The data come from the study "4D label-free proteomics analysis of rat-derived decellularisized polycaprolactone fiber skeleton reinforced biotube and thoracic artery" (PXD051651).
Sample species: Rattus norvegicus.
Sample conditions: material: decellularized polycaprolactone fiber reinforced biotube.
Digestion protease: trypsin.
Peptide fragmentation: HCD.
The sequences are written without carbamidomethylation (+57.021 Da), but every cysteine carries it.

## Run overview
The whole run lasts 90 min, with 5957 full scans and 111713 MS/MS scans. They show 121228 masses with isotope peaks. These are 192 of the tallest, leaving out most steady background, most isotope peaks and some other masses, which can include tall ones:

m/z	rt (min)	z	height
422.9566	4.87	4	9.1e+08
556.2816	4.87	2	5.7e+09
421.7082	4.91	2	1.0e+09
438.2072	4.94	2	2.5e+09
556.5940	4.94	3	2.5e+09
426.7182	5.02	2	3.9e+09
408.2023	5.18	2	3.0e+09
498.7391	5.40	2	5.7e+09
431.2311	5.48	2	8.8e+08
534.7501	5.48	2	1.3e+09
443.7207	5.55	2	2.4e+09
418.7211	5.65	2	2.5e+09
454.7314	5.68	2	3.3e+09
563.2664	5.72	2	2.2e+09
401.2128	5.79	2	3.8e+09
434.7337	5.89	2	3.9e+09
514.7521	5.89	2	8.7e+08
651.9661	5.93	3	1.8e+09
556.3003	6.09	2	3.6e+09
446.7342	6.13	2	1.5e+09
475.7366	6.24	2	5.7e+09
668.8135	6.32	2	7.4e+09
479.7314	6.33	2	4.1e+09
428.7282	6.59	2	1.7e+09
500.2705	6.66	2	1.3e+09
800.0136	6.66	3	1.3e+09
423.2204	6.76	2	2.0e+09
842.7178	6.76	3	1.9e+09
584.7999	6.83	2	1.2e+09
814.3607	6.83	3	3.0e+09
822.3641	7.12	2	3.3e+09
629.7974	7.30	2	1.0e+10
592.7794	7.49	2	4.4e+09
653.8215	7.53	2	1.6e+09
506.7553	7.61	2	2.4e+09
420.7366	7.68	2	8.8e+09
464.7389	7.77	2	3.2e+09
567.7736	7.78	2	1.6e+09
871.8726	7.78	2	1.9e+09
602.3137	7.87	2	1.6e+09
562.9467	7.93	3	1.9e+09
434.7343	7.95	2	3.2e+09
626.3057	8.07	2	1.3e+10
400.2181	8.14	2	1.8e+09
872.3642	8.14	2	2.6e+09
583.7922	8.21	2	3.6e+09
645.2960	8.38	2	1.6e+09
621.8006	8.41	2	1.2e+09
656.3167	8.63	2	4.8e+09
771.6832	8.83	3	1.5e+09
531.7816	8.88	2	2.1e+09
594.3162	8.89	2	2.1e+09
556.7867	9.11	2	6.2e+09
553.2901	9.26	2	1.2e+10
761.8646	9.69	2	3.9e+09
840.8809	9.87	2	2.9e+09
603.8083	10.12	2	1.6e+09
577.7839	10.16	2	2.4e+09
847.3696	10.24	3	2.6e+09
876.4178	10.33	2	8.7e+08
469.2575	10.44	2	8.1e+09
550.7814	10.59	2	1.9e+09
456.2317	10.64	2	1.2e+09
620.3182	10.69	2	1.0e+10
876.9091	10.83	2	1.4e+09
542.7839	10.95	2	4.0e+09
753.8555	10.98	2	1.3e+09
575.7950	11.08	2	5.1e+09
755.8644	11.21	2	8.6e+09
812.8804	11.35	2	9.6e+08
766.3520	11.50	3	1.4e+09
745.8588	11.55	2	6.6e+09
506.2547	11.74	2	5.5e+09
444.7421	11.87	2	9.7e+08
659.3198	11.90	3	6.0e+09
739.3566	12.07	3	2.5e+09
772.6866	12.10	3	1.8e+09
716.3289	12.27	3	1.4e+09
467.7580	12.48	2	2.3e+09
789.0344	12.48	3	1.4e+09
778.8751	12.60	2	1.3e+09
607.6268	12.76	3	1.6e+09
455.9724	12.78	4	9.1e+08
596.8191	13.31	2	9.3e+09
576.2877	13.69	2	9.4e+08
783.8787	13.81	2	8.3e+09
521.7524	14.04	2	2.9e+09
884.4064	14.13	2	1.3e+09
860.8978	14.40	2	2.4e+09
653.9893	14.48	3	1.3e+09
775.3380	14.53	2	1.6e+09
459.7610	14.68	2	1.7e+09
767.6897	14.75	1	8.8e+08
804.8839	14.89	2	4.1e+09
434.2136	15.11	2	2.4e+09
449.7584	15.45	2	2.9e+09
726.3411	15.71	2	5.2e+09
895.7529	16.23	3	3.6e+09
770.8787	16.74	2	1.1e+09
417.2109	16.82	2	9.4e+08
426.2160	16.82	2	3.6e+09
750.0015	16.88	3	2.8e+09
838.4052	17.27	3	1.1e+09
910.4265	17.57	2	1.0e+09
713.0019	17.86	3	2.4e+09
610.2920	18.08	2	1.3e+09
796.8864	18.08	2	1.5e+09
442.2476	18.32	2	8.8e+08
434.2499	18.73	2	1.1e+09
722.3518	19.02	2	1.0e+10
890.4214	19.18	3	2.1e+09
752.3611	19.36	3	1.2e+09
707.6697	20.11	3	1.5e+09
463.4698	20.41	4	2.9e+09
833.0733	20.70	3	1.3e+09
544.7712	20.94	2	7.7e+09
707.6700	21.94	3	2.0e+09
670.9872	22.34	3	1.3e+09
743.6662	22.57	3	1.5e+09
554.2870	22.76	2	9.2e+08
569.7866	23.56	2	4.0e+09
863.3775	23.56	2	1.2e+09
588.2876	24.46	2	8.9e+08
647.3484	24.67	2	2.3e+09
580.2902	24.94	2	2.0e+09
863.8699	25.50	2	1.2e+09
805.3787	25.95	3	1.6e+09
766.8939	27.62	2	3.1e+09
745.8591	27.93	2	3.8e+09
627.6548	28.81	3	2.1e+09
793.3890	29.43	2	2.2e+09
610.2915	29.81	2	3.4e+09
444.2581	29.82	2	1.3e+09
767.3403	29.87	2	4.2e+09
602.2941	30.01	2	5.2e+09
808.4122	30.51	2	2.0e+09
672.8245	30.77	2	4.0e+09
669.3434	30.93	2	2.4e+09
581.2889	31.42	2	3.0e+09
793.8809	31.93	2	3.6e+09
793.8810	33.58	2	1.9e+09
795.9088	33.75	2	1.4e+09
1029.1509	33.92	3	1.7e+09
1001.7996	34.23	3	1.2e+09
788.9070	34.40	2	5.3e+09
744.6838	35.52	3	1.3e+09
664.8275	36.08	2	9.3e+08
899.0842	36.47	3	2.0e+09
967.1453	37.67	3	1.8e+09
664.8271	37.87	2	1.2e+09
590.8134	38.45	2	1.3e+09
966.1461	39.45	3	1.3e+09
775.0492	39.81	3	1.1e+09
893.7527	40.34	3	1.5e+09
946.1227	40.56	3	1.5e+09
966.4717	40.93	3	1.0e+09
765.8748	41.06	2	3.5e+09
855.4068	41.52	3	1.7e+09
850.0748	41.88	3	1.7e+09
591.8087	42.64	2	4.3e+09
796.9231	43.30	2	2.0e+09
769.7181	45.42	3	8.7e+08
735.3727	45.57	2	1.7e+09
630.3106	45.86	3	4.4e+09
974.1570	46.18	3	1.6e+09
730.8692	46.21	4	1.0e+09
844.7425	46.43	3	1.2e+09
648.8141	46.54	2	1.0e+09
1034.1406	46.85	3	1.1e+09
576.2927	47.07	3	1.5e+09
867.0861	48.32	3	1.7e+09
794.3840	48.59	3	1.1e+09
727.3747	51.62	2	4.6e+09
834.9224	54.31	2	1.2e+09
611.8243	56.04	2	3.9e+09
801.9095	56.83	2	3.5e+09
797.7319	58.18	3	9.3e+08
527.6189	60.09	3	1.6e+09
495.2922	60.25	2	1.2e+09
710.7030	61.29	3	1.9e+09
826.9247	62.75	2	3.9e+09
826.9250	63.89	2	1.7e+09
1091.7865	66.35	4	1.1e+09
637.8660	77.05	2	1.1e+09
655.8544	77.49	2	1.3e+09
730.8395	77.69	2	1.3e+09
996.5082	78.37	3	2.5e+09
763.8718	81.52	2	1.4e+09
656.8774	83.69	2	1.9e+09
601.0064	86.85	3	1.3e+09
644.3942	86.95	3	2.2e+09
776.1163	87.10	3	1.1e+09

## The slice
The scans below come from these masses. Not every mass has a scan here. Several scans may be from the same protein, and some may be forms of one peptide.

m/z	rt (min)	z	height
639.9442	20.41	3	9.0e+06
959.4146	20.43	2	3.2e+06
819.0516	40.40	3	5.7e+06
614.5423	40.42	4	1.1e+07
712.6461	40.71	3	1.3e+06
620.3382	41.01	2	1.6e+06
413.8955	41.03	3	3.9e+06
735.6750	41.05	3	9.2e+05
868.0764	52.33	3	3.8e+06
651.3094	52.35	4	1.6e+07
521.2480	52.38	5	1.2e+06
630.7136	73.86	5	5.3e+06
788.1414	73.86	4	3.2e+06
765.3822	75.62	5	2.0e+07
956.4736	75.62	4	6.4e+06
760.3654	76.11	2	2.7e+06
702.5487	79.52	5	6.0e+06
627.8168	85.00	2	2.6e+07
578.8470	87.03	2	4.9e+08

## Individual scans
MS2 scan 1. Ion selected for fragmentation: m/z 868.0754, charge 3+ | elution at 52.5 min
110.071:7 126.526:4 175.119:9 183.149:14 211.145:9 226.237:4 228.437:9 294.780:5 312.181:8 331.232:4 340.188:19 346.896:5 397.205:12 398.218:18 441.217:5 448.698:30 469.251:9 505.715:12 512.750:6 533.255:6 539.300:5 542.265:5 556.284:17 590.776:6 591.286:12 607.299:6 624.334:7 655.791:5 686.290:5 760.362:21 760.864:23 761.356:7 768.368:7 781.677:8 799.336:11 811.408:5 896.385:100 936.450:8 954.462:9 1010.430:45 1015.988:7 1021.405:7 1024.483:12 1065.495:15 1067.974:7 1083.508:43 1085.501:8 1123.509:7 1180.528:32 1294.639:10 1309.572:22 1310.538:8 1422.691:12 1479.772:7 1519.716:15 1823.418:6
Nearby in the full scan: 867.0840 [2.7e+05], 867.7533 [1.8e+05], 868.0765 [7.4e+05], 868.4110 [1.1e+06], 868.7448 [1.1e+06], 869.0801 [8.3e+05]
Ion assignments: y1 +R at 175.119; y2 +H at 312.181; y3 +E at 441.217; y6 +NED at 799.336; y7 +P at 896.385; y7++ at 448.698; y8 +N at 1010.430; y8++ at 505.715; y9 +L at 1123.509; y10 +G at 1180.528; y11 +E at 1309.572; y13 +PI at 1519.716; y13++ at 760.362; b3 +FLH at 398.218; b4 +A at 469.251; b5 +S at 556.284; b7 +PD at 768.368; b9 +VS at 954.462; b10 +E at 1083.508; b10++ at 542.265; b11++ +P at 590.776; b13 +IE at 1422.691; b9-H2O at 936.450; b10-H2O at 1065.495; b10-H2O++ at 533.255; internal PI-CO at 183.149; internal PI at 211.145; internal EPI at 340.188; internal PIEG at 397.205; internal PIEGLN at 624.334; immonium H at 110.071; y13++ isotope at 760.864
Candidate: FLHASPDVSEPIEGLNPNEDEHR, firm, 99%

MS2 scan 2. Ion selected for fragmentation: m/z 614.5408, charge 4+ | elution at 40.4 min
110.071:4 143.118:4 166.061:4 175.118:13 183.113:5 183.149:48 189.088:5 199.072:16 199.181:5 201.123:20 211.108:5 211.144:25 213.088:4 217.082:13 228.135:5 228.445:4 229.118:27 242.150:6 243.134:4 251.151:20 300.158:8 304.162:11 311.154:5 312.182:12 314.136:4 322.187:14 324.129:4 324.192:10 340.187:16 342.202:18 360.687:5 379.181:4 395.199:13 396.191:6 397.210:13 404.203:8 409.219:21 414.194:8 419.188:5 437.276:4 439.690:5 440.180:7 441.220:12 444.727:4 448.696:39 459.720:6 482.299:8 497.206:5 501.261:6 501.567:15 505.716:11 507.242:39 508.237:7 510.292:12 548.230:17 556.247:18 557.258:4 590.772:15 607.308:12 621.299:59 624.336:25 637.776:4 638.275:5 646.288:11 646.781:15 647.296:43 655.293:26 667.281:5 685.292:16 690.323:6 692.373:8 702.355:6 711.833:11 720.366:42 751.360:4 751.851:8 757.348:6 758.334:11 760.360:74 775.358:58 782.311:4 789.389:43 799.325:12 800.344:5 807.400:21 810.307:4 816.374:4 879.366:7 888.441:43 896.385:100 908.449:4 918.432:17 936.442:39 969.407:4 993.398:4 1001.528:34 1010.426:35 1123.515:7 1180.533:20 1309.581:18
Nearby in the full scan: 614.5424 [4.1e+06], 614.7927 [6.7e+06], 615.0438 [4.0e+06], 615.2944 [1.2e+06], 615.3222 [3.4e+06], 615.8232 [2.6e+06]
Compared with scan 1, this peptide measures about 147.07 Da lighter. Shared peaks include scan 1's y7, y7++, y8, y8++, y9, y10, y11 and y13++. Shifted by that mass: scan 1's b3 to 251.151 (b2 here), b4 to 322.187 (b3 here), b5 to 409.219 (b4 here), b7 to 621.299 (b6 here), b9 to 807.400 (b8 here).
Ion assignments: y1 +R at 175.118; y2 +H at 312.182; y3 +E at 441.220; y4 +D at 556.247; y5 +E at 685.292; y6 +N at 799.325; y7 +P at 896.385; y7++ at 448.696; y8 +N at 1010.426; y8++ at 505.716; y9 +L at 1123.515; y10 +G at 1180.533; y10++ at 590.772; y11 +E at 1309.581; y11++ at 655.293; y12++ +I at 711.833; y13++ +P at 760.360; y13+++ at 507.242; b2 +LH at 251.151; b3 +A at 322.187; b4 +S at 409.219; b6 +PD at 621.299; b6++ at 311.154; b7 +V at 720.366; b7++ at 360.687; b8 +S at 807.400; b8++ at 404.203; b9 +E at 936.442; y5-H2O at 667.281; y6-NH3 at 782.311; y7-NH3 at 879.366; y7-H2O++ at 439.690; y7-NH3++ at 440.180; y8-NH3 at 993.398; y8-NH3++ at 497.206; y11-H2O++ at 646.288; y11-NH3++ at 646.781; y13-H2O++ at 751.360; y13-NH3++ at 751.851; y14-NH3++ at 816.374; b7-H2O at 702.355; b8-H2O at 789.389; b8-H2O++ at 395.199; b9-H2O at 918.432; b9-H2O++ at 459.720; a7 at 692.373; a9 at 908.449; internal PI-CO at 183.149; internal SE-CO at 189.088; internal SE-H2O at 199.072; internal PI at 211.144; internal PD at 213.088; internal SE at 217.082; internal LN at 228.135; internal IE at 243.134; internal IEG at 300.158; internal SEP at 314.136; internal EPI at 340.187; internal PIEG at 397.210; internal PIEGL at 510.292; internal PIEGLN at 624.336; immonium H at 110.071
Candidate: LHASPDVSEPIEGLNPNEDEHR, firm, 99%

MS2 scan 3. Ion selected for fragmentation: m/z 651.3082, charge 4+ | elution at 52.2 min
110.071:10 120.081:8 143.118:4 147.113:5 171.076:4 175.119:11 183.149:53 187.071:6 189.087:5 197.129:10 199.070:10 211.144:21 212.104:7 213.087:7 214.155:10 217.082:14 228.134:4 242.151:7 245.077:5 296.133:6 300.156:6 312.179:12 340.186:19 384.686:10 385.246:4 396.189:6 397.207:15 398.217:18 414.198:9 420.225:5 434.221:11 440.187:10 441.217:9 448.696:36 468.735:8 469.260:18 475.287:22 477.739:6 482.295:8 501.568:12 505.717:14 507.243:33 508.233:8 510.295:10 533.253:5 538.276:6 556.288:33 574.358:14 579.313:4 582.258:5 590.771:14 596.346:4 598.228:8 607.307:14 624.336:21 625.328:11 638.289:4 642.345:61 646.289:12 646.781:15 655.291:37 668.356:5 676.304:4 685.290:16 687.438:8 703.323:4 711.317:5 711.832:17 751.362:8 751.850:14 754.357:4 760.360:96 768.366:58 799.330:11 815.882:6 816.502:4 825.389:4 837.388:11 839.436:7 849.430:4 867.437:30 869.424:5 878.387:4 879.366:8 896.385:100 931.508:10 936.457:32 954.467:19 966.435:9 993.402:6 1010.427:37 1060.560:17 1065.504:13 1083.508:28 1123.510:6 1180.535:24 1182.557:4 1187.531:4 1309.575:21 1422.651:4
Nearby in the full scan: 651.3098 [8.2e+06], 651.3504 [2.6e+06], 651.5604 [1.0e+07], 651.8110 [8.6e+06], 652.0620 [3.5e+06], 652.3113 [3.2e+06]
Same neutral mass as scan 1, in a different charge state and at about the same time. Recurring here: that scan's y7, y7++, y8, y8++, y9, y10, y11 and y13++.
Ion assignments: y1 +R at 175.119; y2 +H at 312.179; y3 +E at 441.217; y5 +ED at 685.290; y6 +N at 799.330; y7 +P at 896.385; y7++ at 448.696; y8 +N at 1010.427; y8++ at 505.717; y9 +L at 1123.510; y10 +G at 1180.535; y10++ at 590.771; y11 +E at 1309.575; y11++ at 655.291; y12 +I at 1422.651; y12++ at 711.832; y13++ +P at 760.360; y13+++ at 507.243; b3 +FLH at 398.217; b4 +A at 469.260; b5 +S at 556.288; b7 +PD at 768.366; b7++ at 384.686; b8 +V at 867.437; b8++ at 434.221; b9 +S at 954.467; b9++ at 477.739; b10 +E at 1083.508; y7-NH3 at 879.366; y7-NH3++ at 440.187; y8-NH3 at 993.402; y10-NH3++ at 582.258; y11-H2O++ at 646.289; y11-NH3++ at 646.781; y12-NH3++ at 703.323; y13-H2O++ at 751.362; y13-NH3++ at 751.850; y14-H2O++ at 815.882; y17-H2O++ at 966.435; b5-H2O at 538.276; b8-H2O at 849.430; b9-H2O at 936.457; b9-H2O++ at 468.735; b10-H2O at 1065.504; b10-H2O++ at 533.253; a8 at 839.436; internal PI-CO at 183.149; internal EG at 187.071; internal SE-CO at 189.087; internal SE-H2O at 199.070; internal PI at 211.144; internal NP at 212.104; internal PD at 213.087; internal SE at 217.082; internal LN at 228.134; internal ED at 245.077; internal HAS at 296.133; internal IEG at 300.156; internal EPI at 340.186; internal PIEG at 397.207; internal EGLN at 414.198; internal PIEGL at 510.295; internal PIEGLN at 624.336; immonium H at 110.071; immonium F at 120.081
Candidate: FLHASPDVSEPIEGLNPNEDEHR, firm, 99%

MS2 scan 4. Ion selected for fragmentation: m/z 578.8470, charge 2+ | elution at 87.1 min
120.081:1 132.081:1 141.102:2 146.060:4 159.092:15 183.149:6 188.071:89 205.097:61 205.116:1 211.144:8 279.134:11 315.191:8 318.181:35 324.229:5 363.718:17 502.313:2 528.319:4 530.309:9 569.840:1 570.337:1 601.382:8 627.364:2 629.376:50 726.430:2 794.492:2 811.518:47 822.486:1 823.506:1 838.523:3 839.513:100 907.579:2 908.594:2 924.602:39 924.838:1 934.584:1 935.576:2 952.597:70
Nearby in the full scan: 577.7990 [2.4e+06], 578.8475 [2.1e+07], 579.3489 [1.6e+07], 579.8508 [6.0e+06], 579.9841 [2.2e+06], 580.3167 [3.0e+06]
Ion assignments: y1 +W at 205.097; y2 +L at 318.181; y4 +PI at 528.319; b4 at 530.309; b5 +V at 629.376; b5++ at 315.191; b6 +P at 726.430; b6++ at 363.718; b7 +I at 839.513; b8 +L at 952.597; b7-NH3 at 822.486; b8-H2O at 934.584; b8-NH3 at 935.576; a4 at 502.313; a5 at 601.382; a7 at 811.518; a8 at 924.602; precursor-H2O++ at 569.840; precursor-NH3++ at 570.337; internal PI-CO at 183.149; internal PI at 211.144; internal PIL at 324.229; immonium W at 159.092
Candidate: RPYIVPILW, firm, 99%

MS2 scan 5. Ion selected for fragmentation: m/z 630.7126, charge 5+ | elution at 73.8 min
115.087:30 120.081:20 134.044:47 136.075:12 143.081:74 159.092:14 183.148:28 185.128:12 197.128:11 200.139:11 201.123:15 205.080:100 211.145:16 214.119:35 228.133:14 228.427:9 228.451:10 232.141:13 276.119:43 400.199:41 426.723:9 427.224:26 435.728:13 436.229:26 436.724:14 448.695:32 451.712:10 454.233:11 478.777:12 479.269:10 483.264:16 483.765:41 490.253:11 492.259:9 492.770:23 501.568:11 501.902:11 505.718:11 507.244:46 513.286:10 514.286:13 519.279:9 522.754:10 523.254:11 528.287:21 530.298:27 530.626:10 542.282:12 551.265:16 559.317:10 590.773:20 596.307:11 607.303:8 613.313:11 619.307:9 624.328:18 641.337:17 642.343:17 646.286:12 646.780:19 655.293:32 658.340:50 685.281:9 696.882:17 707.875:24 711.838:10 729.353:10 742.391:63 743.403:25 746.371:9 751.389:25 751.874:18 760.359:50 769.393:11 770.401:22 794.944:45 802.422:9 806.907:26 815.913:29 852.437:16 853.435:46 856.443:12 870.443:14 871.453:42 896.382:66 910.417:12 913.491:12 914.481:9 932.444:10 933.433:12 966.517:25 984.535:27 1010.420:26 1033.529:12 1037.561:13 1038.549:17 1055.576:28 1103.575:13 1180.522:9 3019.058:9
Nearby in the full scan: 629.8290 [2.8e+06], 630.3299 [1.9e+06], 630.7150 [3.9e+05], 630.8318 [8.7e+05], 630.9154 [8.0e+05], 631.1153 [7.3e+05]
Against scan 1, the neutral mass is about 547.32 Da heavier. Shared peaks include scan 1's y7, y7++, y8, y8++, y10 and y13++. Moved by the same mass, divided by the ion's charge: that scan's b10++ to 815.913 (b15++ here).
Ion assignments: y5 at 685.281; y7 +PN at 896.382; y7++ at 448.695; y8 +N at 1010.420; y8++ at 505.718; y10 +GL at 1180.522; y10++ at 590.773; y11++ +E at 655.293; y12++ +I at 711.838; y13++ +P at 760.359; y13+++ at 507.244; b2 +IS at 201.123; b12++ at 658.340; b13++ +V at 707.875; b14++ +S at 751.389; b15++ +E at 815.913; y11-H2O++ at 646.286; y11-NH3++ at 646.780; b5-H2O at 530.298; b14-H2O++ at 742.391; b15-H2O++ at 806.907; immonium F at 120.081
Candidate: ISLPHFLHASPDVSEPIEGLNPNEDEHR, good, 90%

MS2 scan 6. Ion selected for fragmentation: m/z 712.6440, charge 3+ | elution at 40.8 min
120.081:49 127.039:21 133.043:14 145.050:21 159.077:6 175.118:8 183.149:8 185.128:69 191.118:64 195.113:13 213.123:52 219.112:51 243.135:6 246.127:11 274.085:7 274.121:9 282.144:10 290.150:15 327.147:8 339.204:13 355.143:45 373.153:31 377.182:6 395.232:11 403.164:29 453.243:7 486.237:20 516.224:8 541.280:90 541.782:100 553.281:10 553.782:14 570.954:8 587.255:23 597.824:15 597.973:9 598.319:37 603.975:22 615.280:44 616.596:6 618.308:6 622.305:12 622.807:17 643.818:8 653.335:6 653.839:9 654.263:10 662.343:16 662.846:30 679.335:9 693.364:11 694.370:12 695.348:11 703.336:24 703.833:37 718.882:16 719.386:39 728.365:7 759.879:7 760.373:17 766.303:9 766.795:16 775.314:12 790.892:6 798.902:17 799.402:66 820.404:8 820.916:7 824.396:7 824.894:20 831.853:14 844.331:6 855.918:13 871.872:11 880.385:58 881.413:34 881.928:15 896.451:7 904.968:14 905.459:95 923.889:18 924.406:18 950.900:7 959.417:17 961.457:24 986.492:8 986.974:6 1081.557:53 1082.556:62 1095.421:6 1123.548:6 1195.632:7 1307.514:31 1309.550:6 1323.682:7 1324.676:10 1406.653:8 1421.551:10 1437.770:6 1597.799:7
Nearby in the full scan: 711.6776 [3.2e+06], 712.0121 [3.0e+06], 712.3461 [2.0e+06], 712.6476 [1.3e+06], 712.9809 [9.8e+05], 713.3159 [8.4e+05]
Ion assignments: y6 at 844.331; y8 +NH at 1095.421; y10 +PD at 1307.514; y10++ at 654.263; y11 +N at 1421.551; y12++ +Q at 775.314; y13++ +L at 831.853; y15++ +SP at 923.889; y16++ +A at 959.417; b2 +AF at 219.112; b3 +A at 290.150; b4 +S at 377.182; y12-H2O++ at 766.303; y12-NH3++ at 766.795; y16-NH3++ at 950.900; a2 at 191.118; internal PLQ at 339.204; internal PLQN at 453.243; immonium F at 120.081; immonium C(cam) at 133.043
Candidate: AFASPLQNPDNHCFCTEK, good, 95%

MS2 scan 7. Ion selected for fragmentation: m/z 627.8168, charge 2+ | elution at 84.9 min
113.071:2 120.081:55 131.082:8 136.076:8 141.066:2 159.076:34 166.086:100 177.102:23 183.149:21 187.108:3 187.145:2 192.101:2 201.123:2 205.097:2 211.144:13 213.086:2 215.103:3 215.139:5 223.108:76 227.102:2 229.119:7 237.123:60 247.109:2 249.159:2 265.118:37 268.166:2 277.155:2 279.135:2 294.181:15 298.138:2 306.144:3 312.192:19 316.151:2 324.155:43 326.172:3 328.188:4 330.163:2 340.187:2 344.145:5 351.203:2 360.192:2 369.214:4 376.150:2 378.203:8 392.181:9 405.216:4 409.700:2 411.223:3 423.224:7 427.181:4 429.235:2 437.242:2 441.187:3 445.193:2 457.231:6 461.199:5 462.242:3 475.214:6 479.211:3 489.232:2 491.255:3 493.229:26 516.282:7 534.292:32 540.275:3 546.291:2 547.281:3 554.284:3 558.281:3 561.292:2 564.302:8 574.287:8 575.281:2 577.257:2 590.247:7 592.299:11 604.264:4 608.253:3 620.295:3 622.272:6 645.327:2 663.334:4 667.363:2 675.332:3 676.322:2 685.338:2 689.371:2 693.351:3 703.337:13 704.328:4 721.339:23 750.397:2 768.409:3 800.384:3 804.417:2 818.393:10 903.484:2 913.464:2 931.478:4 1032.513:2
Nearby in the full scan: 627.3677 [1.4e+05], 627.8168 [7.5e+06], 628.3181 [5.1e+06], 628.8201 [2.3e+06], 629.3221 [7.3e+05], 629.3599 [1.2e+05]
Ion assignments: y1 +F at 166.086; y2 +G at 223.108; y3 +T at 324.155; y4 +I at 437.242; y5 +P at 534.292; y6 +E at 663.334; b2 +TY at 265.118; b3 +L at 378.203; b4 +D at 493.229; b5 +V at 592.299; b6 +E at 721.339; b7 +P at 818.393; b8 +I at 931.478; y2-H2O at 205.097; y3-H2O at 306.144; y5-H2O at 516.282; y6-H2O at 645.327; b2-H2O at 247.109; b3-H2O at 360.192; b4-H2O at 475.214; b5-H2O at 574.287; b6-H2O at 703.337; b7-H2O at 800.384; b8-H2O at 913.464; a2 at 237.123; a5 at 564.302; a8 at 903.484; internal TG-CO at 131.082; internal TG-H2O at 141.066; internal TG at 159.076; internal PI-CO at 183.149; internal DV-CO at 187.108; internal IT-CO at 187.145; internal LD-CO at 201.123; internal PI at 211.144; internal DV at 215.103; internal IT at 215.139; internal EP at 227.102; internal LD at 229.119; internal YL-CO at 249.159; internal YL at 277.155; internal PIT-H2O at 294.181; internal PIT at 312.192; internal VEP at 326.172; internal LDV at 328.188; internal EPI at 340.187; internal DVE at 344.145; internal PITG at 369.214; internal YLD at 392.181; internal LDVE at 457.231; immonium F at 120.081; immonium Y at 136.076
Candidate: TYLDVEPITGF, firm, 99%

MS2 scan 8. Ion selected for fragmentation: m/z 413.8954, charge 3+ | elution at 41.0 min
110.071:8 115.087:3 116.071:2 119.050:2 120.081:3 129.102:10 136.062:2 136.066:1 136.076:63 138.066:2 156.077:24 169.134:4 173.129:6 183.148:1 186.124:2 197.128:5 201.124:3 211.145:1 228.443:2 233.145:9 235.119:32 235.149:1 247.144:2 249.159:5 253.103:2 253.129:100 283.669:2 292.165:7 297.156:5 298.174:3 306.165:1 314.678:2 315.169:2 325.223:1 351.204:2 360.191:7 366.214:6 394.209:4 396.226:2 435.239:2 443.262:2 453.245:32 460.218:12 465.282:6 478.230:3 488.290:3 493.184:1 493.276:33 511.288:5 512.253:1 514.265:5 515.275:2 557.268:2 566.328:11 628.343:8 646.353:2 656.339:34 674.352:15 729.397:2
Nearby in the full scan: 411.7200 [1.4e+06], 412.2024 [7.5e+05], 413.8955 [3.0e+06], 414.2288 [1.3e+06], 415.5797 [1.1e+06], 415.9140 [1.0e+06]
Ion assignments: y1 +H at 156.077; y2 +P at 253.129; y3 +L at 366.214; y4 +S at 453.245; y5 +I at 566.328; y5++ at 283.669; y6 +Y at 729.397; b3 +EGK at 315.169; b5 +PV at 511.288; b6 +Y at 674.352; y1-H2O at 138.066; y2-H2O at 235.119; y4-H2O at 435.239; b3-H2O at 297.156; b4-H2O at 394.209; b5-H2O at 493.276; b5-H2O++ at 247.144; b6-H2O at 656.339; a6 at 646.353; internal PV-CO at 169.134; internal IS-CO at 173.129; internal LP-CO at 183.148; internal GK at 186.124; internal PV at 197.128; internal IS at 201.124; internal LP at 211.145; internal SLP at 298.174; internal KPV at 325.223; internal PVY at 360.191; internal KPVY at 488.290; immonium H at 110.071; immonium Y at 136.076
Candidate: EGKPVYISLPH, firm, 99%

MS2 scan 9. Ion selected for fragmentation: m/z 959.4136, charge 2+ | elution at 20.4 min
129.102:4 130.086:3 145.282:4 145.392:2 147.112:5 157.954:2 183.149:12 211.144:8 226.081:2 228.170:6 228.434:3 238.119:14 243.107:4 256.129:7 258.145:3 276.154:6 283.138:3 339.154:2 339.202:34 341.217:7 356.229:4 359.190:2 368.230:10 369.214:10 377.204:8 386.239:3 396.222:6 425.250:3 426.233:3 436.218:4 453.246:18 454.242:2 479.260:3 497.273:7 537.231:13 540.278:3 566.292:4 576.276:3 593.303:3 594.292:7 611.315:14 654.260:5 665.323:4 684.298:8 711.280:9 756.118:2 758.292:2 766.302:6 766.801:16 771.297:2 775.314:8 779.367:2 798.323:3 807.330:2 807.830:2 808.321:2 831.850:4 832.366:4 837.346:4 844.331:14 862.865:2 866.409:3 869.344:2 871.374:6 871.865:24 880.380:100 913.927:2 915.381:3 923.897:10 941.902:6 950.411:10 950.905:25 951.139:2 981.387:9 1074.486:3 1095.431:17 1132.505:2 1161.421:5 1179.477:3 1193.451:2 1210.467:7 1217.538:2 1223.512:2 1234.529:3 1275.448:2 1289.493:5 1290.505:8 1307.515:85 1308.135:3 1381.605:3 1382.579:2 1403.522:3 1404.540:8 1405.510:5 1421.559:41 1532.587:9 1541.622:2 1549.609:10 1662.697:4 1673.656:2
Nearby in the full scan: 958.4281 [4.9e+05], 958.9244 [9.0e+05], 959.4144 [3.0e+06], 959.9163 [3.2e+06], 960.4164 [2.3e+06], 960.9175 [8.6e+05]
Relative to scan 6, the neutral mass is about 218.10 Da lighter. The peaks in common include that scan's y6, y8, y10, y10++, y11, y12++, y13++ and y15++.
Ion assignments: y1 +K at 147.112; y2 +E at 276.154; y3 +T at 377.204; y4 +C at 537.231; y5 +F at 684.298; y6 +C at 844.331; y7 +H at 981.387; y8 +N at 1095.431; y9 +D at 1210.467; y10 +P at 1307.515; y10++ at 654.260; y11 +N at 1421.559; y11++ at 711.280; y12 +Q at 1549.609; y12++ at 775.314; y13 +L at 1662.697; y13++ at 831.850; y14++ +P at 880.380; y15++ +S at 923.897; b3 +ASP at 256.129; b4 +L at 369.214; b5 +Q at 497.273; b6 +N at 611.315; b10 at 1074.486; b11 +C at 1234.529; b12 +F at 1381.605; b13 +C at 1541.622; y1-H2O at 129.102; y1-NH3 at 130.086; y2-H2O at 258.145; y3-H2O at 359.190; y9-NH3 at 1193.451; y10-H2O at 1289.493; y10-NH3 at 1290.505; y11-H2O at 1403.522; y11-NH3 at 1404.540; y12-NH3 at 1532.587; y12-H2O++ at 766.302; y12-NH3++ at 766.801; y14-H2O++ at 871.374; y14-NH3++ at 871.865; y15-NH3++ at 915.381; b3-H2O at 238.119; b5-H2O at 479.260; b6-H2O at 593.303; b6-NH3 at 594.292; a4 at 341.217; precursor-H2O++ at 950.411; precursor-NH3++ at 950.905; internal PL-CO at 183.149; internal PL at 211.144; internal QN at 243.107; internal PLQ at 339.202; internal SPLQ at 426.233; internal PLQN at 453.246; internal PLQNPD at 665.323
Candidate: ASPLQNPDNHCFCTEK, firm, 99%

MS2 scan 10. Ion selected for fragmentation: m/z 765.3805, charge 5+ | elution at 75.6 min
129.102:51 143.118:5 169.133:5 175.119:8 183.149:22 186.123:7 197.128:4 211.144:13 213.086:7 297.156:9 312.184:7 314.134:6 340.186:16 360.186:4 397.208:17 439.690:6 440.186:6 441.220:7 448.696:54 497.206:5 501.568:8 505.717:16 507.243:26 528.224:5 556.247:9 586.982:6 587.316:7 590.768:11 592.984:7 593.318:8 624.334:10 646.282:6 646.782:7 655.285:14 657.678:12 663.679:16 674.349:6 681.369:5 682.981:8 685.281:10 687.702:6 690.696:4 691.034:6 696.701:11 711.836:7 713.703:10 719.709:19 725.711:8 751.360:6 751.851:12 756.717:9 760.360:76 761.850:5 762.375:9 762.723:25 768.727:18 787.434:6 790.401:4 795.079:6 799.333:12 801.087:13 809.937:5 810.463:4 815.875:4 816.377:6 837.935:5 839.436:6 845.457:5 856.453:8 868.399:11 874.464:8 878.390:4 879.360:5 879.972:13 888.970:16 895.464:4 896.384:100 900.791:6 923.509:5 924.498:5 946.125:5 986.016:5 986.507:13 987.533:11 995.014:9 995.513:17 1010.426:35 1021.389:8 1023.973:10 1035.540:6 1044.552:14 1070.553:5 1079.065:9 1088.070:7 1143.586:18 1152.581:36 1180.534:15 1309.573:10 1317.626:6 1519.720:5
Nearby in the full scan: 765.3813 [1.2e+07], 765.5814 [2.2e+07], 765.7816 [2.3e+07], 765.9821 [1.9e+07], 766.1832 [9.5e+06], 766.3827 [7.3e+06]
Against scan 5, this peptide measures about 673.34 Da heavier. Recurring here: scan 5's y8, y8++, y10, y10++, y11++, y12++, y13++ and y13+++. Shifted by that mass, divided by the ion's charge: scan 5's b2 to 874.464 (b8 here), b12++ to 995.014 (b18++ here), b13++ to 1044.552 (b19++ here), b14++ to 1088.070 (b20++ here), b15++ to 1152.581 (b21++ here).
Ion assignments: y1 +R at 175.119; y3 +EH at 441.220; y4 +D at 556.247; y5 +E at 685.281; y6 +N at 799.333; y7 +P at 896.384; y7++ at 448.696; y8 +N at 1010.426; y8++ at 505.717; y10 +GL at 1180.534; y10++ at 590.768; y11 +E at 1309.573; y11++ at 655.285; y12++ +I at 711.836; y13 +P at 1519.720; y13++ at 760.360; y13+++ at 507.243; y15++ +SE at 868.399; y18++ +PDV at 1023.973; y18+++ at 682.981; b6 at 674.349; b7 +I at 787.434; b8 +S at 874.464; b14++ at 809.937; b15++ +A at 845.457; b16++ +S at 888.970; b16+++ at 592.984; b18++ +PD at 995.014; b18+++ at 663.679; b19++ +V at 1044.552; b19+++ at 696.701; b20++ +S at 1088.070; b20+++ at 725.711; b21++ +E at 1152.581; b21+++ at 768.727; b25+++ at 900.791; y7-NH3 at 879.360; y7-H2O++ at 439.690; y7-NH3++ at 440.186; y8-NH3++ at 497.206; y11-H2O++ at 646.282; y11-NH3++ at 646.782; y13-H2O++ at 751.360; y13-NH3++ at 751.851; y14-H2O++ at 815.875; y14-NH3++ at 816.377; b3-H2O at 297.156; b8-H2O at 856.453; b16-H2O++ at 879.972; b18-H2O++ at 986.016; b18-NH3++ at 986.507; b19-H2O++ at 1035.540; b20-H2O++ at 1079.065; b21-H2O++ at 1143.586; internal PV-CO at 169.133; internal LP-CO at 183.149; internal GK at 186.123; internal PV at 197.128; internal LP at 211.144; internal PD at 213.086; internal SEP at 314.134; internal EPI at 340.186; internal PIEG at 397.208; internal PIEGLN at 624.334; b16+++ isotope at 593.318; b18++ isotope at 995.513
Candidate: EGKPVYISLPHFLHASPDVSEPIEGLNPNEDEHR, firm, 99%

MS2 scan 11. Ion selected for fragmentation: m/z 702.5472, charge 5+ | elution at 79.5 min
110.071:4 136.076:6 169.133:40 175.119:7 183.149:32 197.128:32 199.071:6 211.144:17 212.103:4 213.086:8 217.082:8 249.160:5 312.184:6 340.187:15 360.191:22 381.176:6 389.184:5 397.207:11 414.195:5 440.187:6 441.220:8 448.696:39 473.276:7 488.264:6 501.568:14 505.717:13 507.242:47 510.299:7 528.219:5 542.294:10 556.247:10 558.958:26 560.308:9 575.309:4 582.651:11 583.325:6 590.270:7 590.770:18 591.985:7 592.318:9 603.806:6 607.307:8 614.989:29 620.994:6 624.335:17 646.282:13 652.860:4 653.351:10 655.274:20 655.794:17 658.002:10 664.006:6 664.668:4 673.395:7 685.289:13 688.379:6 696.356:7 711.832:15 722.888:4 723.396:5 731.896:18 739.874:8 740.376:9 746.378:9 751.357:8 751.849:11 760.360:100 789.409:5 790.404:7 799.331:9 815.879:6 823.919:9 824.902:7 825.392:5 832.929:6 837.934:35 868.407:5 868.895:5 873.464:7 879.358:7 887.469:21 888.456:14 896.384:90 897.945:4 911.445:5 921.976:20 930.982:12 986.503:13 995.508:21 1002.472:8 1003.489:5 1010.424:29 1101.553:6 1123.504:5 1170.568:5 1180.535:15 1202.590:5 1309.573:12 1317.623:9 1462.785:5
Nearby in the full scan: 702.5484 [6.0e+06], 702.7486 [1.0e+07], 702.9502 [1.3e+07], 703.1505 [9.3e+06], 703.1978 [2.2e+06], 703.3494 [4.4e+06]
Against scan 10, the neutral mass is about 314.17 Da lighter. Shared peaks include that scan's y8, y8++, y10, y10++, y11, y12++, y13++ and y13+++. Moved by the same mass, divided by the ion's charge: that scan's b6 to 360.191 (b3 here), b7 to 473.276 (b4 here), b8 to 560.308 (b5 here), b14++ to 652.860 (b11++ here), b15++ to 688.379 (b12++ here).
Ion assignments: y1 +R at 175.119; y3 +EH at 441.220; y4 +D at 556.247; y5 +E at 685.289; y6 +N at 799.331; y7 +P at 896.384; y7++ at 448.696; y8 +N at 1010.424; y8++ at 505.717; y9 +L at 1123.504; y10 +G at 1180.535; y10++ at 590.770; y11 +E at 1309.573; y12++ +I at 711.832; y13++ +P at 760.360; y13+++ at 507.242; b2 +PV at 197.128; b3 +Y at 360.191; b4 +I at 473.276; b5 +S at 560.308; b6 +L at 673.395; b11++ at 652.860; b12++ +A at 688.379; b13 +S at 1462.785; b13++ at 731.896; b13+++ at 488.264; b15++ +PD at 837.934; b15+++ at 558.958; b16++ +V at 887.469; b16+++ at 591.985; b17++ +S at 930.982; b17+++ at 620.994; b18++ +E at 995.508; b18+++ at 664.006; b19+++ +P at 696.356; y7-NH3 at 879.358; y7-NH3++ at 440.187; y11-H2O++ at 646.282; y13-H2O++ at 751.357; y13-NH3++ at 751.849; y14-H2O++ at 815.879; b5-H2O at 542.294; b13-H2O++ at 722.888; b17-H2O++ at 921.976; b18-H2O++ at 986.503; a2 at 169.133; internal LP-CO at 183.149; internal SE-H2O at 199.071; internal LP at 211.144; internal NP at 212.103; internal PD at 213.086; internal SE at 217.082; internal EPI at 340.187; internal PIEG at 397.207; internal EGLN at 414.195; internal PIEGLN at 624.335; immonium H at 110.071; immonium Y at 136.076; b16+++ isotope at 592.318; b13-H2O++ isotope at 723.396
Candidate: PVYISLPHFLHASPDVSEPIEGLNPNEDEHR, firm, 99%

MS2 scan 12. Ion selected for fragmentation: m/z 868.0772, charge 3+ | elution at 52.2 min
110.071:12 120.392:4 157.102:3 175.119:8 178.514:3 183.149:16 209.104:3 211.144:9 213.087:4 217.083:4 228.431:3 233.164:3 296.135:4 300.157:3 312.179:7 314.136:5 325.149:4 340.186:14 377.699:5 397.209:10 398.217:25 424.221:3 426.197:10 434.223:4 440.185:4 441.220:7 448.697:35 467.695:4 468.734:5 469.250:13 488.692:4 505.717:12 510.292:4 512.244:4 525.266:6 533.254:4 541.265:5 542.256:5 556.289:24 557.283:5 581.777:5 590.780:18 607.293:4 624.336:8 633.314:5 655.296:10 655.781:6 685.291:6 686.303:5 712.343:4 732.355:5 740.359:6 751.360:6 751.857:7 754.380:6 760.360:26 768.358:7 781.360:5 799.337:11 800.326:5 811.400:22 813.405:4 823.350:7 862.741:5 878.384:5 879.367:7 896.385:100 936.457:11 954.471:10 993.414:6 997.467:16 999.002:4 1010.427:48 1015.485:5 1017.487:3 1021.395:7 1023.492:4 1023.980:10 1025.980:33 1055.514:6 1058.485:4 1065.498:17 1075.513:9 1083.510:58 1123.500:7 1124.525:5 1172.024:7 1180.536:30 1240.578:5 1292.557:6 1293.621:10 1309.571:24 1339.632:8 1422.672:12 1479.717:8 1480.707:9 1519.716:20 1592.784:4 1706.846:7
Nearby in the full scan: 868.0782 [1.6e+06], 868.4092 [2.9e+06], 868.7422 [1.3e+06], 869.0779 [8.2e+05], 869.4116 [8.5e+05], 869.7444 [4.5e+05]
Same precursor as scan 1 and at about the same time. Recurring here: that scan's y7++, y8, y8++, y9, y10, y11, y13 and y13++.
Ion assignments: y1 +R at 175.119; y2 +H at 312.179; y3 +E at 441.220; y5 +ED at 685.291; y6 +N at 799.337; y7 +P at 896.385; y7++ at 448.697; y8 +N at 1010.427; y8++ at 505.717; y9 +L at 1123.500; y10 +G at 1180.536; y11 +E at 1309.571; y11++ at 655.296; y13 +PI at 1519.716; y13++ at 760.360; y21+++ at 781.360; b3 +FLH at 398.217; b4 +A at 469.250; b5 +S at 556.289; b7 +PD at 768.358; b8++ +V at 434.223; b9 +S at 954.471; b10 +E at 1083.510; b10++ at 542.256; b11++ +P at 590.780; b13 +IE at 1422.672; b14 +G at 1479.717; b14++ at 740.359; b15 +L at 1592.784; b16 +N at 1706.846; b19++ +PNE at 1023.980; y7-H2O at 878.384; y7-NH3 at 879.367; y7-NH3++ at 440.185; y8-NH3 at 993.414; y11-NH3 at 1292.557; y13-H2O++ at 751.360; y13-NH3++ at 751.857; y19-H2O++ at 1058.485; b9-H2O at 936.457; b9-H2O++ at 468.734; b10-H2O at 1065.498; b10-H2O++ at 533.254; b11-H2O++ at 581.777; b19-NH3++ at 1015.485; a2 at 233.164; a10 at 1055.514; internal PI-CO at 183.149; internal HA at 209.104; internal PI at 211.144; internal PD at 213.087; internal SE at 217.083; internal HAS at 296.135; internal IEG at 300.157; internal SEP at 314.136; internal EPI at 340.186; internal PIEG at 397.209; internal PIEGL at 510.292; internal PIEGLN at 624.336; immonium H at 110.071
Candidate: FLHASPDVSEPIEGLNPNEDEHR, firm, 99%

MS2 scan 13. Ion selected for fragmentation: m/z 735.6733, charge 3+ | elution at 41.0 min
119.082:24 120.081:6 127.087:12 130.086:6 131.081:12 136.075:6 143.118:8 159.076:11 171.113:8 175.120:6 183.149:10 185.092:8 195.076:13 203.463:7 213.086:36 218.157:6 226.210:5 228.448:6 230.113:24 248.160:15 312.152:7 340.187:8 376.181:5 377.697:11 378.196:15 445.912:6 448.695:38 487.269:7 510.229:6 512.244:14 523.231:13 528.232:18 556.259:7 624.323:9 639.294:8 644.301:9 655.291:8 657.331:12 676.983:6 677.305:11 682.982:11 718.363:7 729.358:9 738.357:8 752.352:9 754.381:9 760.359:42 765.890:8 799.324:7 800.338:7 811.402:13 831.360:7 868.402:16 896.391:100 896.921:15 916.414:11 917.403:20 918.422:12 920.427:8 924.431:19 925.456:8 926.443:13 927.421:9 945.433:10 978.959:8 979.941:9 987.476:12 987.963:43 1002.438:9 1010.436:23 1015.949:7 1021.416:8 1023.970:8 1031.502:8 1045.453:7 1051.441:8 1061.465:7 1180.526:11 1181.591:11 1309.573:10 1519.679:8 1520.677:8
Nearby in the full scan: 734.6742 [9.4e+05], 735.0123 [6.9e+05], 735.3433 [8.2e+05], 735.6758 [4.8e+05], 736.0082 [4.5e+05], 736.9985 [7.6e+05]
Relative to scan 2, this peptide measures about 250.14 Da lighter. Shared peaks include that scan's y6, y7, y7++, y8, y10, y11, y11++ and y13++.
Ion assignments: y1 +R at 175.120; y6 at 799.324; y7 +P at 896.391; y7++ at 448.695; y8 +N at 1010.436; y10 +GL at 1180.526; y11 +E at 1309.573; y11++ at 655.291; y13++ +PI at 760.359; y15++ +SE at 868.402; y18++ +PDV at 1023.970; y18+++ at 682.982; b2 +AS at 159.076; b19++ at 1015.949; a2 at 131.081; internal PDV at 312.152; internal EPI at 340.187; internal PDVSE at 528.232
Candidate: ASPDVSEPIEGLNPNEDEHR, good, 90%

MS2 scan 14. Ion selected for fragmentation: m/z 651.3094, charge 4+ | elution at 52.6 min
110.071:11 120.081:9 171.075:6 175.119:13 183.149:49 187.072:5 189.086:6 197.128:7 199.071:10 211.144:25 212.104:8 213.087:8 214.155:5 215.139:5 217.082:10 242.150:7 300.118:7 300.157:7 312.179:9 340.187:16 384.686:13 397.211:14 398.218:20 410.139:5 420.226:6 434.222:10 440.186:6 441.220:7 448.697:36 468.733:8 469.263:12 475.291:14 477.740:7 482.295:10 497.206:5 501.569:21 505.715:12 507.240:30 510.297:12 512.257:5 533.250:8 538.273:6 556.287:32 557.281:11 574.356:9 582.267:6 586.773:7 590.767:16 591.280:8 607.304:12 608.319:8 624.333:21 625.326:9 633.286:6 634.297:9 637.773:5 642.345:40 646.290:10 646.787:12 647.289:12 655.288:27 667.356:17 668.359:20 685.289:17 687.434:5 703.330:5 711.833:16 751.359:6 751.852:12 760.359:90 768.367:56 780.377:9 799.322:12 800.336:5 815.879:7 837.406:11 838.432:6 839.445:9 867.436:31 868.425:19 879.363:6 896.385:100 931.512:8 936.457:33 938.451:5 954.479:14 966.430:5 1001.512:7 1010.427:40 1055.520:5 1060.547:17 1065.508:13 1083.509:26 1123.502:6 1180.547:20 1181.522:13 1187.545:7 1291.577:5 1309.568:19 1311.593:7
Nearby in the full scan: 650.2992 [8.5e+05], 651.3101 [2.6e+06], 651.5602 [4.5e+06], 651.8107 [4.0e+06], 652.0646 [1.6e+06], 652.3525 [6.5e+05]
The same neutral mass as scan 12, at another charge and at about the same time. Recurring here: that scan's y7, y7++, y8, y8++, y9, y11, y11++ and y13++.
Ion assignments: y1 +R at 175.119; y2 +H at 312.179; y3 +E at 441.220; y5 +ED at 685.289; y6 +N at 799.322; y7 +P at 896.385; y7++ at 448.697; y8 +N at 1010.427; y8++ at 505.715; y9 +L at 1123.502; y10++ +G at 590.767; y11 +E at 1309.568; y11++ at 655.288; y12++ +I at 711.833; y13++ +P at 760.359; y13+++ at 507.240; b3 +FLH at 398.218; b4 +A at 469.263; b5 +S at 556.287; b7 +PD at 768.367; b7++ at 384.686; b8 +V at 867.436; b8++ at 434.222; b9 +S at 954.479; b9++ at 477.740; b10 +E at 1083.509; b11 +P at 1180.547; y7-NH3 at 879.363; y7-NH3++ at 440.186; y8-NH3++ at 497.206; y11-H2O at 1291.577; y11-H2O++ at 646.290; y11-NH3++ at 646.787; y12-NH3++ at 703.330; y13-H2O++ at 751.359; y13-NH3++ at 751.852; y14-H2O++ at 815.879; y17-H2O++ at 966.430; b5-H2O at 538.273; b9-H2O at 936.457; b9-H2O++ at 468.733; b10-H2O at 1065.508; b10-H2O++ at 533.250; a8 at 839.445; a10 at 1055.520; internal PI-CO at 183.149; internal EG at 187.072; internal SE-CO at 189.086; internal SE-H2O at 199.071; internal PI at 211.144; internal NP at 212.104; internal PD at 213.087; internal SE at 217.082; internal SPD at 300.118; internal IEG at 300.157; internal EPI at 340.187; internal PIEGLN at 624.333; immonium H at 110.071; immonium F at 120.081; y11-NH3++ isotope at 647.289
Candidate: FLHASPDVSEPIEGLNPNEDEHR, firm, 99%

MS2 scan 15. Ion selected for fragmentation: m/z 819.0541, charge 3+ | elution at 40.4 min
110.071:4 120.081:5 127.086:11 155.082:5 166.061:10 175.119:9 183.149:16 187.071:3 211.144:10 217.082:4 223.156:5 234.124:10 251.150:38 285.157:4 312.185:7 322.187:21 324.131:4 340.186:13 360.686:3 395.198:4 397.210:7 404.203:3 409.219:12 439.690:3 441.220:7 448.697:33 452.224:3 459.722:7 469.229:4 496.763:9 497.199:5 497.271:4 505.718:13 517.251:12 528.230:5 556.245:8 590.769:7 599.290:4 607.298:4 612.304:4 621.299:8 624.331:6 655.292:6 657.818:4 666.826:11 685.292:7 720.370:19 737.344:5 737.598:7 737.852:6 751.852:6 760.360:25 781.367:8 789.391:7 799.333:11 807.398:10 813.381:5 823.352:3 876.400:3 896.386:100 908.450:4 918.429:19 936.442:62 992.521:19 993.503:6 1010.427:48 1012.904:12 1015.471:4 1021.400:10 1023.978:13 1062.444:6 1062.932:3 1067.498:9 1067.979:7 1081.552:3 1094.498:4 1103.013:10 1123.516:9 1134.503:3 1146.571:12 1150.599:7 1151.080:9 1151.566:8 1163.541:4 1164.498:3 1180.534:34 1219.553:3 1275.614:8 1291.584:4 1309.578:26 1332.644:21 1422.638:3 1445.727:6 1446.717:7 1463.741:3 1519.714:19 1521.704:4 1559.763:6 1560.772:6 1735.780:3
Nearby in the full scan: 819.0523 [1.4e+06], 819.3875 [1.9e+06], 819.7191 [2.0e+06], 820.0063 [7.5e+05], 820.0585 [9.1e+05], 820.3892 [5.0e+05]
The same neutral mass as scan 2, at another charge and at about the same time. Recurring here: scan 2's y8, y8++, y9, y10, y10++, y11, y11++ and y13++.
Ion assignments: y1 +R at 175.119; y3 +EH at 441.220; y4 +D at 556.245; y5 +E at 685.292; y6 +N at 799.333; y7 +P at 896.386; y7++ at 448.697; y8 +N at 1010.427; y8++ at 505.718; y9 +L at 1123.516; y10 +G at 1180.534; y10++ at 590.769; y11 +E at 1309.578; y11++ at 655.292; y13 +PI at 1519.714; y13++ at 760.360; y15 +SE at 1735.780; y18++ +PDV at 1023.978; y20++ +AS at 1103.013; b2 +LH at 251.150; b3 +A at 322.187; b4 +S at 409.219; b6 +PD at 621.299; b7 +V at 720.370; b7++ at 360.686; b8 +S at 807.398; b8++ at 404.203; b9 +E at 936.442; b10++ +P at 517.251; b11 +I at 1146.571; b12 +E at 1275.614; b13 +G at 1332.644; b13++ at 666.826; b14 +L at 1445.727; b15 +N at 1559.763; y7-H2O++ at 439.690; y8-NH3++ at 497.199; y13-NH3++ at 751.852; y20-NH3++ at 1094.498; b8-H2O at 789.391; b8-H2O++ at 395.198; b9-H2O at 918.429; b9-H2O++ at 459.722; b13-H2O++ at 657.818; a2 at 223.156; a9 at 908.450; precursor-NH3+++ at 813.381; internal PI-CO at 183.149; internal EG at 187.071; internal PI at 211.144; internal SE at 217.082; internal GLN at 285.157; internal EPI at 340.186; internal PIEG at 397.210; internal EPIE at 469.229; internal PDVSE at 528.230; internal PIEGLN at 624.331; immonium H at 110.071; b15 isotope at 1560.772
Candidate: LHASPDVSEPIEGLNPNEDEHR, firm, 99%

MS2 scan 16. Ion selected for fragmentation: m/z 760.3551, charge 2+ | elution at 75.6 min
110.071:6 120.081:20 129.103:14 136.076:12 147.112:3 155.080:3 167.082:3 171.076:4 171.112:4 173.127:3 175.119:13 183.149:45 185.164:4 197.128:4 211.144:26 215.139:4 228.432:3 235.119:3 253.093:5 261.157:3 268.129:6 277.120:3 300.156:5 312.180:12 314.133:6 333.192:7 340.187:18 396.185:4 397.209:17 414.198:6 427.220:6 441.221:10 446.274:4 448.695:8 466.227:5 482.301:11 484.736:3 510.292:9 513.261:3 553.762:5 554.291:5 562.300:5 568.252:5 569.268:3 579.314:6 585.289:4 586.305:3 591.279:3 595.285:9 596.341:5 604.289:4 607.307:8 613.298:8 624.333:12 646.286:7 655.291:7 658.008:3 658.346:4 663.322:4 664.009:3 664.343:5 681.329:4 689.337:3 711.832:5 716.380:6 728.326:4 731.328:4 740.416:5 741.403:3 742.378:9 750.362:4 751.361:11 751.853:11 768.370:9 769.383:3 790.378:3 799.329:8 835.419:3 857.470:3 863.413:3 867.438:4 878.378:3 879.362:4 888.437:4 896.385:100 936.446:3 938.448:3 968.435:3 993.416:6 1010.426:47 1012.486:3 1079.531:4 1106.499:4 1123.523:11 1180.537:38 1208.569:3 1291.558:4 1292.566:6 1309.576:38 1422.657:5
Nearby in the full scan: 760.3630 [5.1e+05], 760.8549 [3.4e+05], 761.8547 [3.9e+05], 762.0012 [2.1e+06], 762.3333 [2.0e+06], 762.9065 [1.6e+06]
Compared with scan 13, the neutral mass is about 685.30 Da lighter. The peaks in common include that scan's y1, y6, y7, y7++, y8, y10, y11 and y11++.
Ion assignments: y1 +R at 175.119; y2 +H at 312.180; y3 +E at 441.221; y6 +NED at 799.329; y7 +P at 896.385; y7++ at 448.695; y8 +N at 1010.426; y9 +L at 1123.523; y10 +G at 1180.537; y11 +E at 1309.576; y11++ at 655.291; y12 +I at 1422.657; y12++ at 711.832; b2 +PI at 211.144; b3 +E at 340.187; b4 +G at 397.209; b5 +L at 510.292; b6 +N at 624.333; b8 +PN at 835.419; y7-H2O at 878.378; y7-NH3 at 879.362; y9-NH3 at 1106.499; y11-H2O at 1291.558; y11-NH3 at 1292.566; y11-H2O++ at 646.286; b6-NH3 at 607.307; a2 at 183.149; a6 at 596.341; precursor-H2O++ at 751.361; precursor-NH3++ at 751.853; internal GL at 171.112; internal IEG at 300.156; internal EGLN at 414.198; immonium H at 110.071
Candidate: PIEGLNPNEDEHR, good, 90%

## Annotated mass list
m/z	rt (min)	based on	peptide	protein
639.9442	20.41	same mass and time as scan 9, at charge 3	ASPLQNPDNHCFCTEK	Cd36
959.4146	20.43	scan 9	ASPLQNPDNHCFCTEK	Cd36
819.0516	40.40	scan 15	LHASPDVSEPIEGLNPNEDEHR	Cd36
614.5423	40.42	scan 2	LHASPDVSEPIEGLNPNEDEHR	Cd36
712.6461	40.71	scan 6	AFASPLQNPDNHCFCTEK	Cd36
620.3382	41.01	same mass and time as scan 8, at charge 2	EGKPVYISLPH	Cd36
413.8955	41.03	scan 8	EGKPVYISLPH	Cd36
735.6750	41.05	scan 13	ASPDVSEPIEGLNPNEDEHR	Cd36
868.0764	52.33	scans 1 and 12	FLHASPDVSEPIEGLNPNEDEHR	Cd36
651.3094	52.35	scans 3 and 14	FLHASPDVSEPIEGLNPNEDEHR	Cd36
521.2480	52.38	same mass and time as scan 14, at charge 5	FLHASPDVSEPIEGLNPNEDEHR	Cd36
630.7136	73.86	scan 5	ISLPHFLHASPDVSEPIEGLNPNEDEHR	Cd36
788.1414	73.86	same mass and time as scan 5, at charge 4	ISLPHFLHASPDVSEPIEGLNPNEDEHR	Cd36
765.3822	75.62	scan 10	EGKPVYISLPHFLHASPDVSEPIEGLNPNEDEHR	Cd36
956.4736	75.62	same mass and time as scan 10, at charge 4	EGKPVYISLPHFLHASPDVSEPIEGLNPNEDEHR	Cd36
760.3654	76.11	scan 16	PIEGLNPNEDEHR	Cd36
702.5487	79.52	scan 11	PVYISLPHFLHASPDVSEPIEGLNPNEDEHR	Cd36
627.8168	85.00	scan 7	TYLDVEPITGF	Cd36
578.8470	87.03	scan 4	RPYIVPILW	Cd36

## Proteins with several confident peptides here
- Scans 1, 2, 3, 4, 5, 6, 7, 8, 9, 10, 11, 12, 13, 14, 15 and 16: 12 peptides of Platelet glycoprotein 4 (Cd36, Q07969). These scans cover residues 299-316, 335-379 and 407-415 of its 472 residues.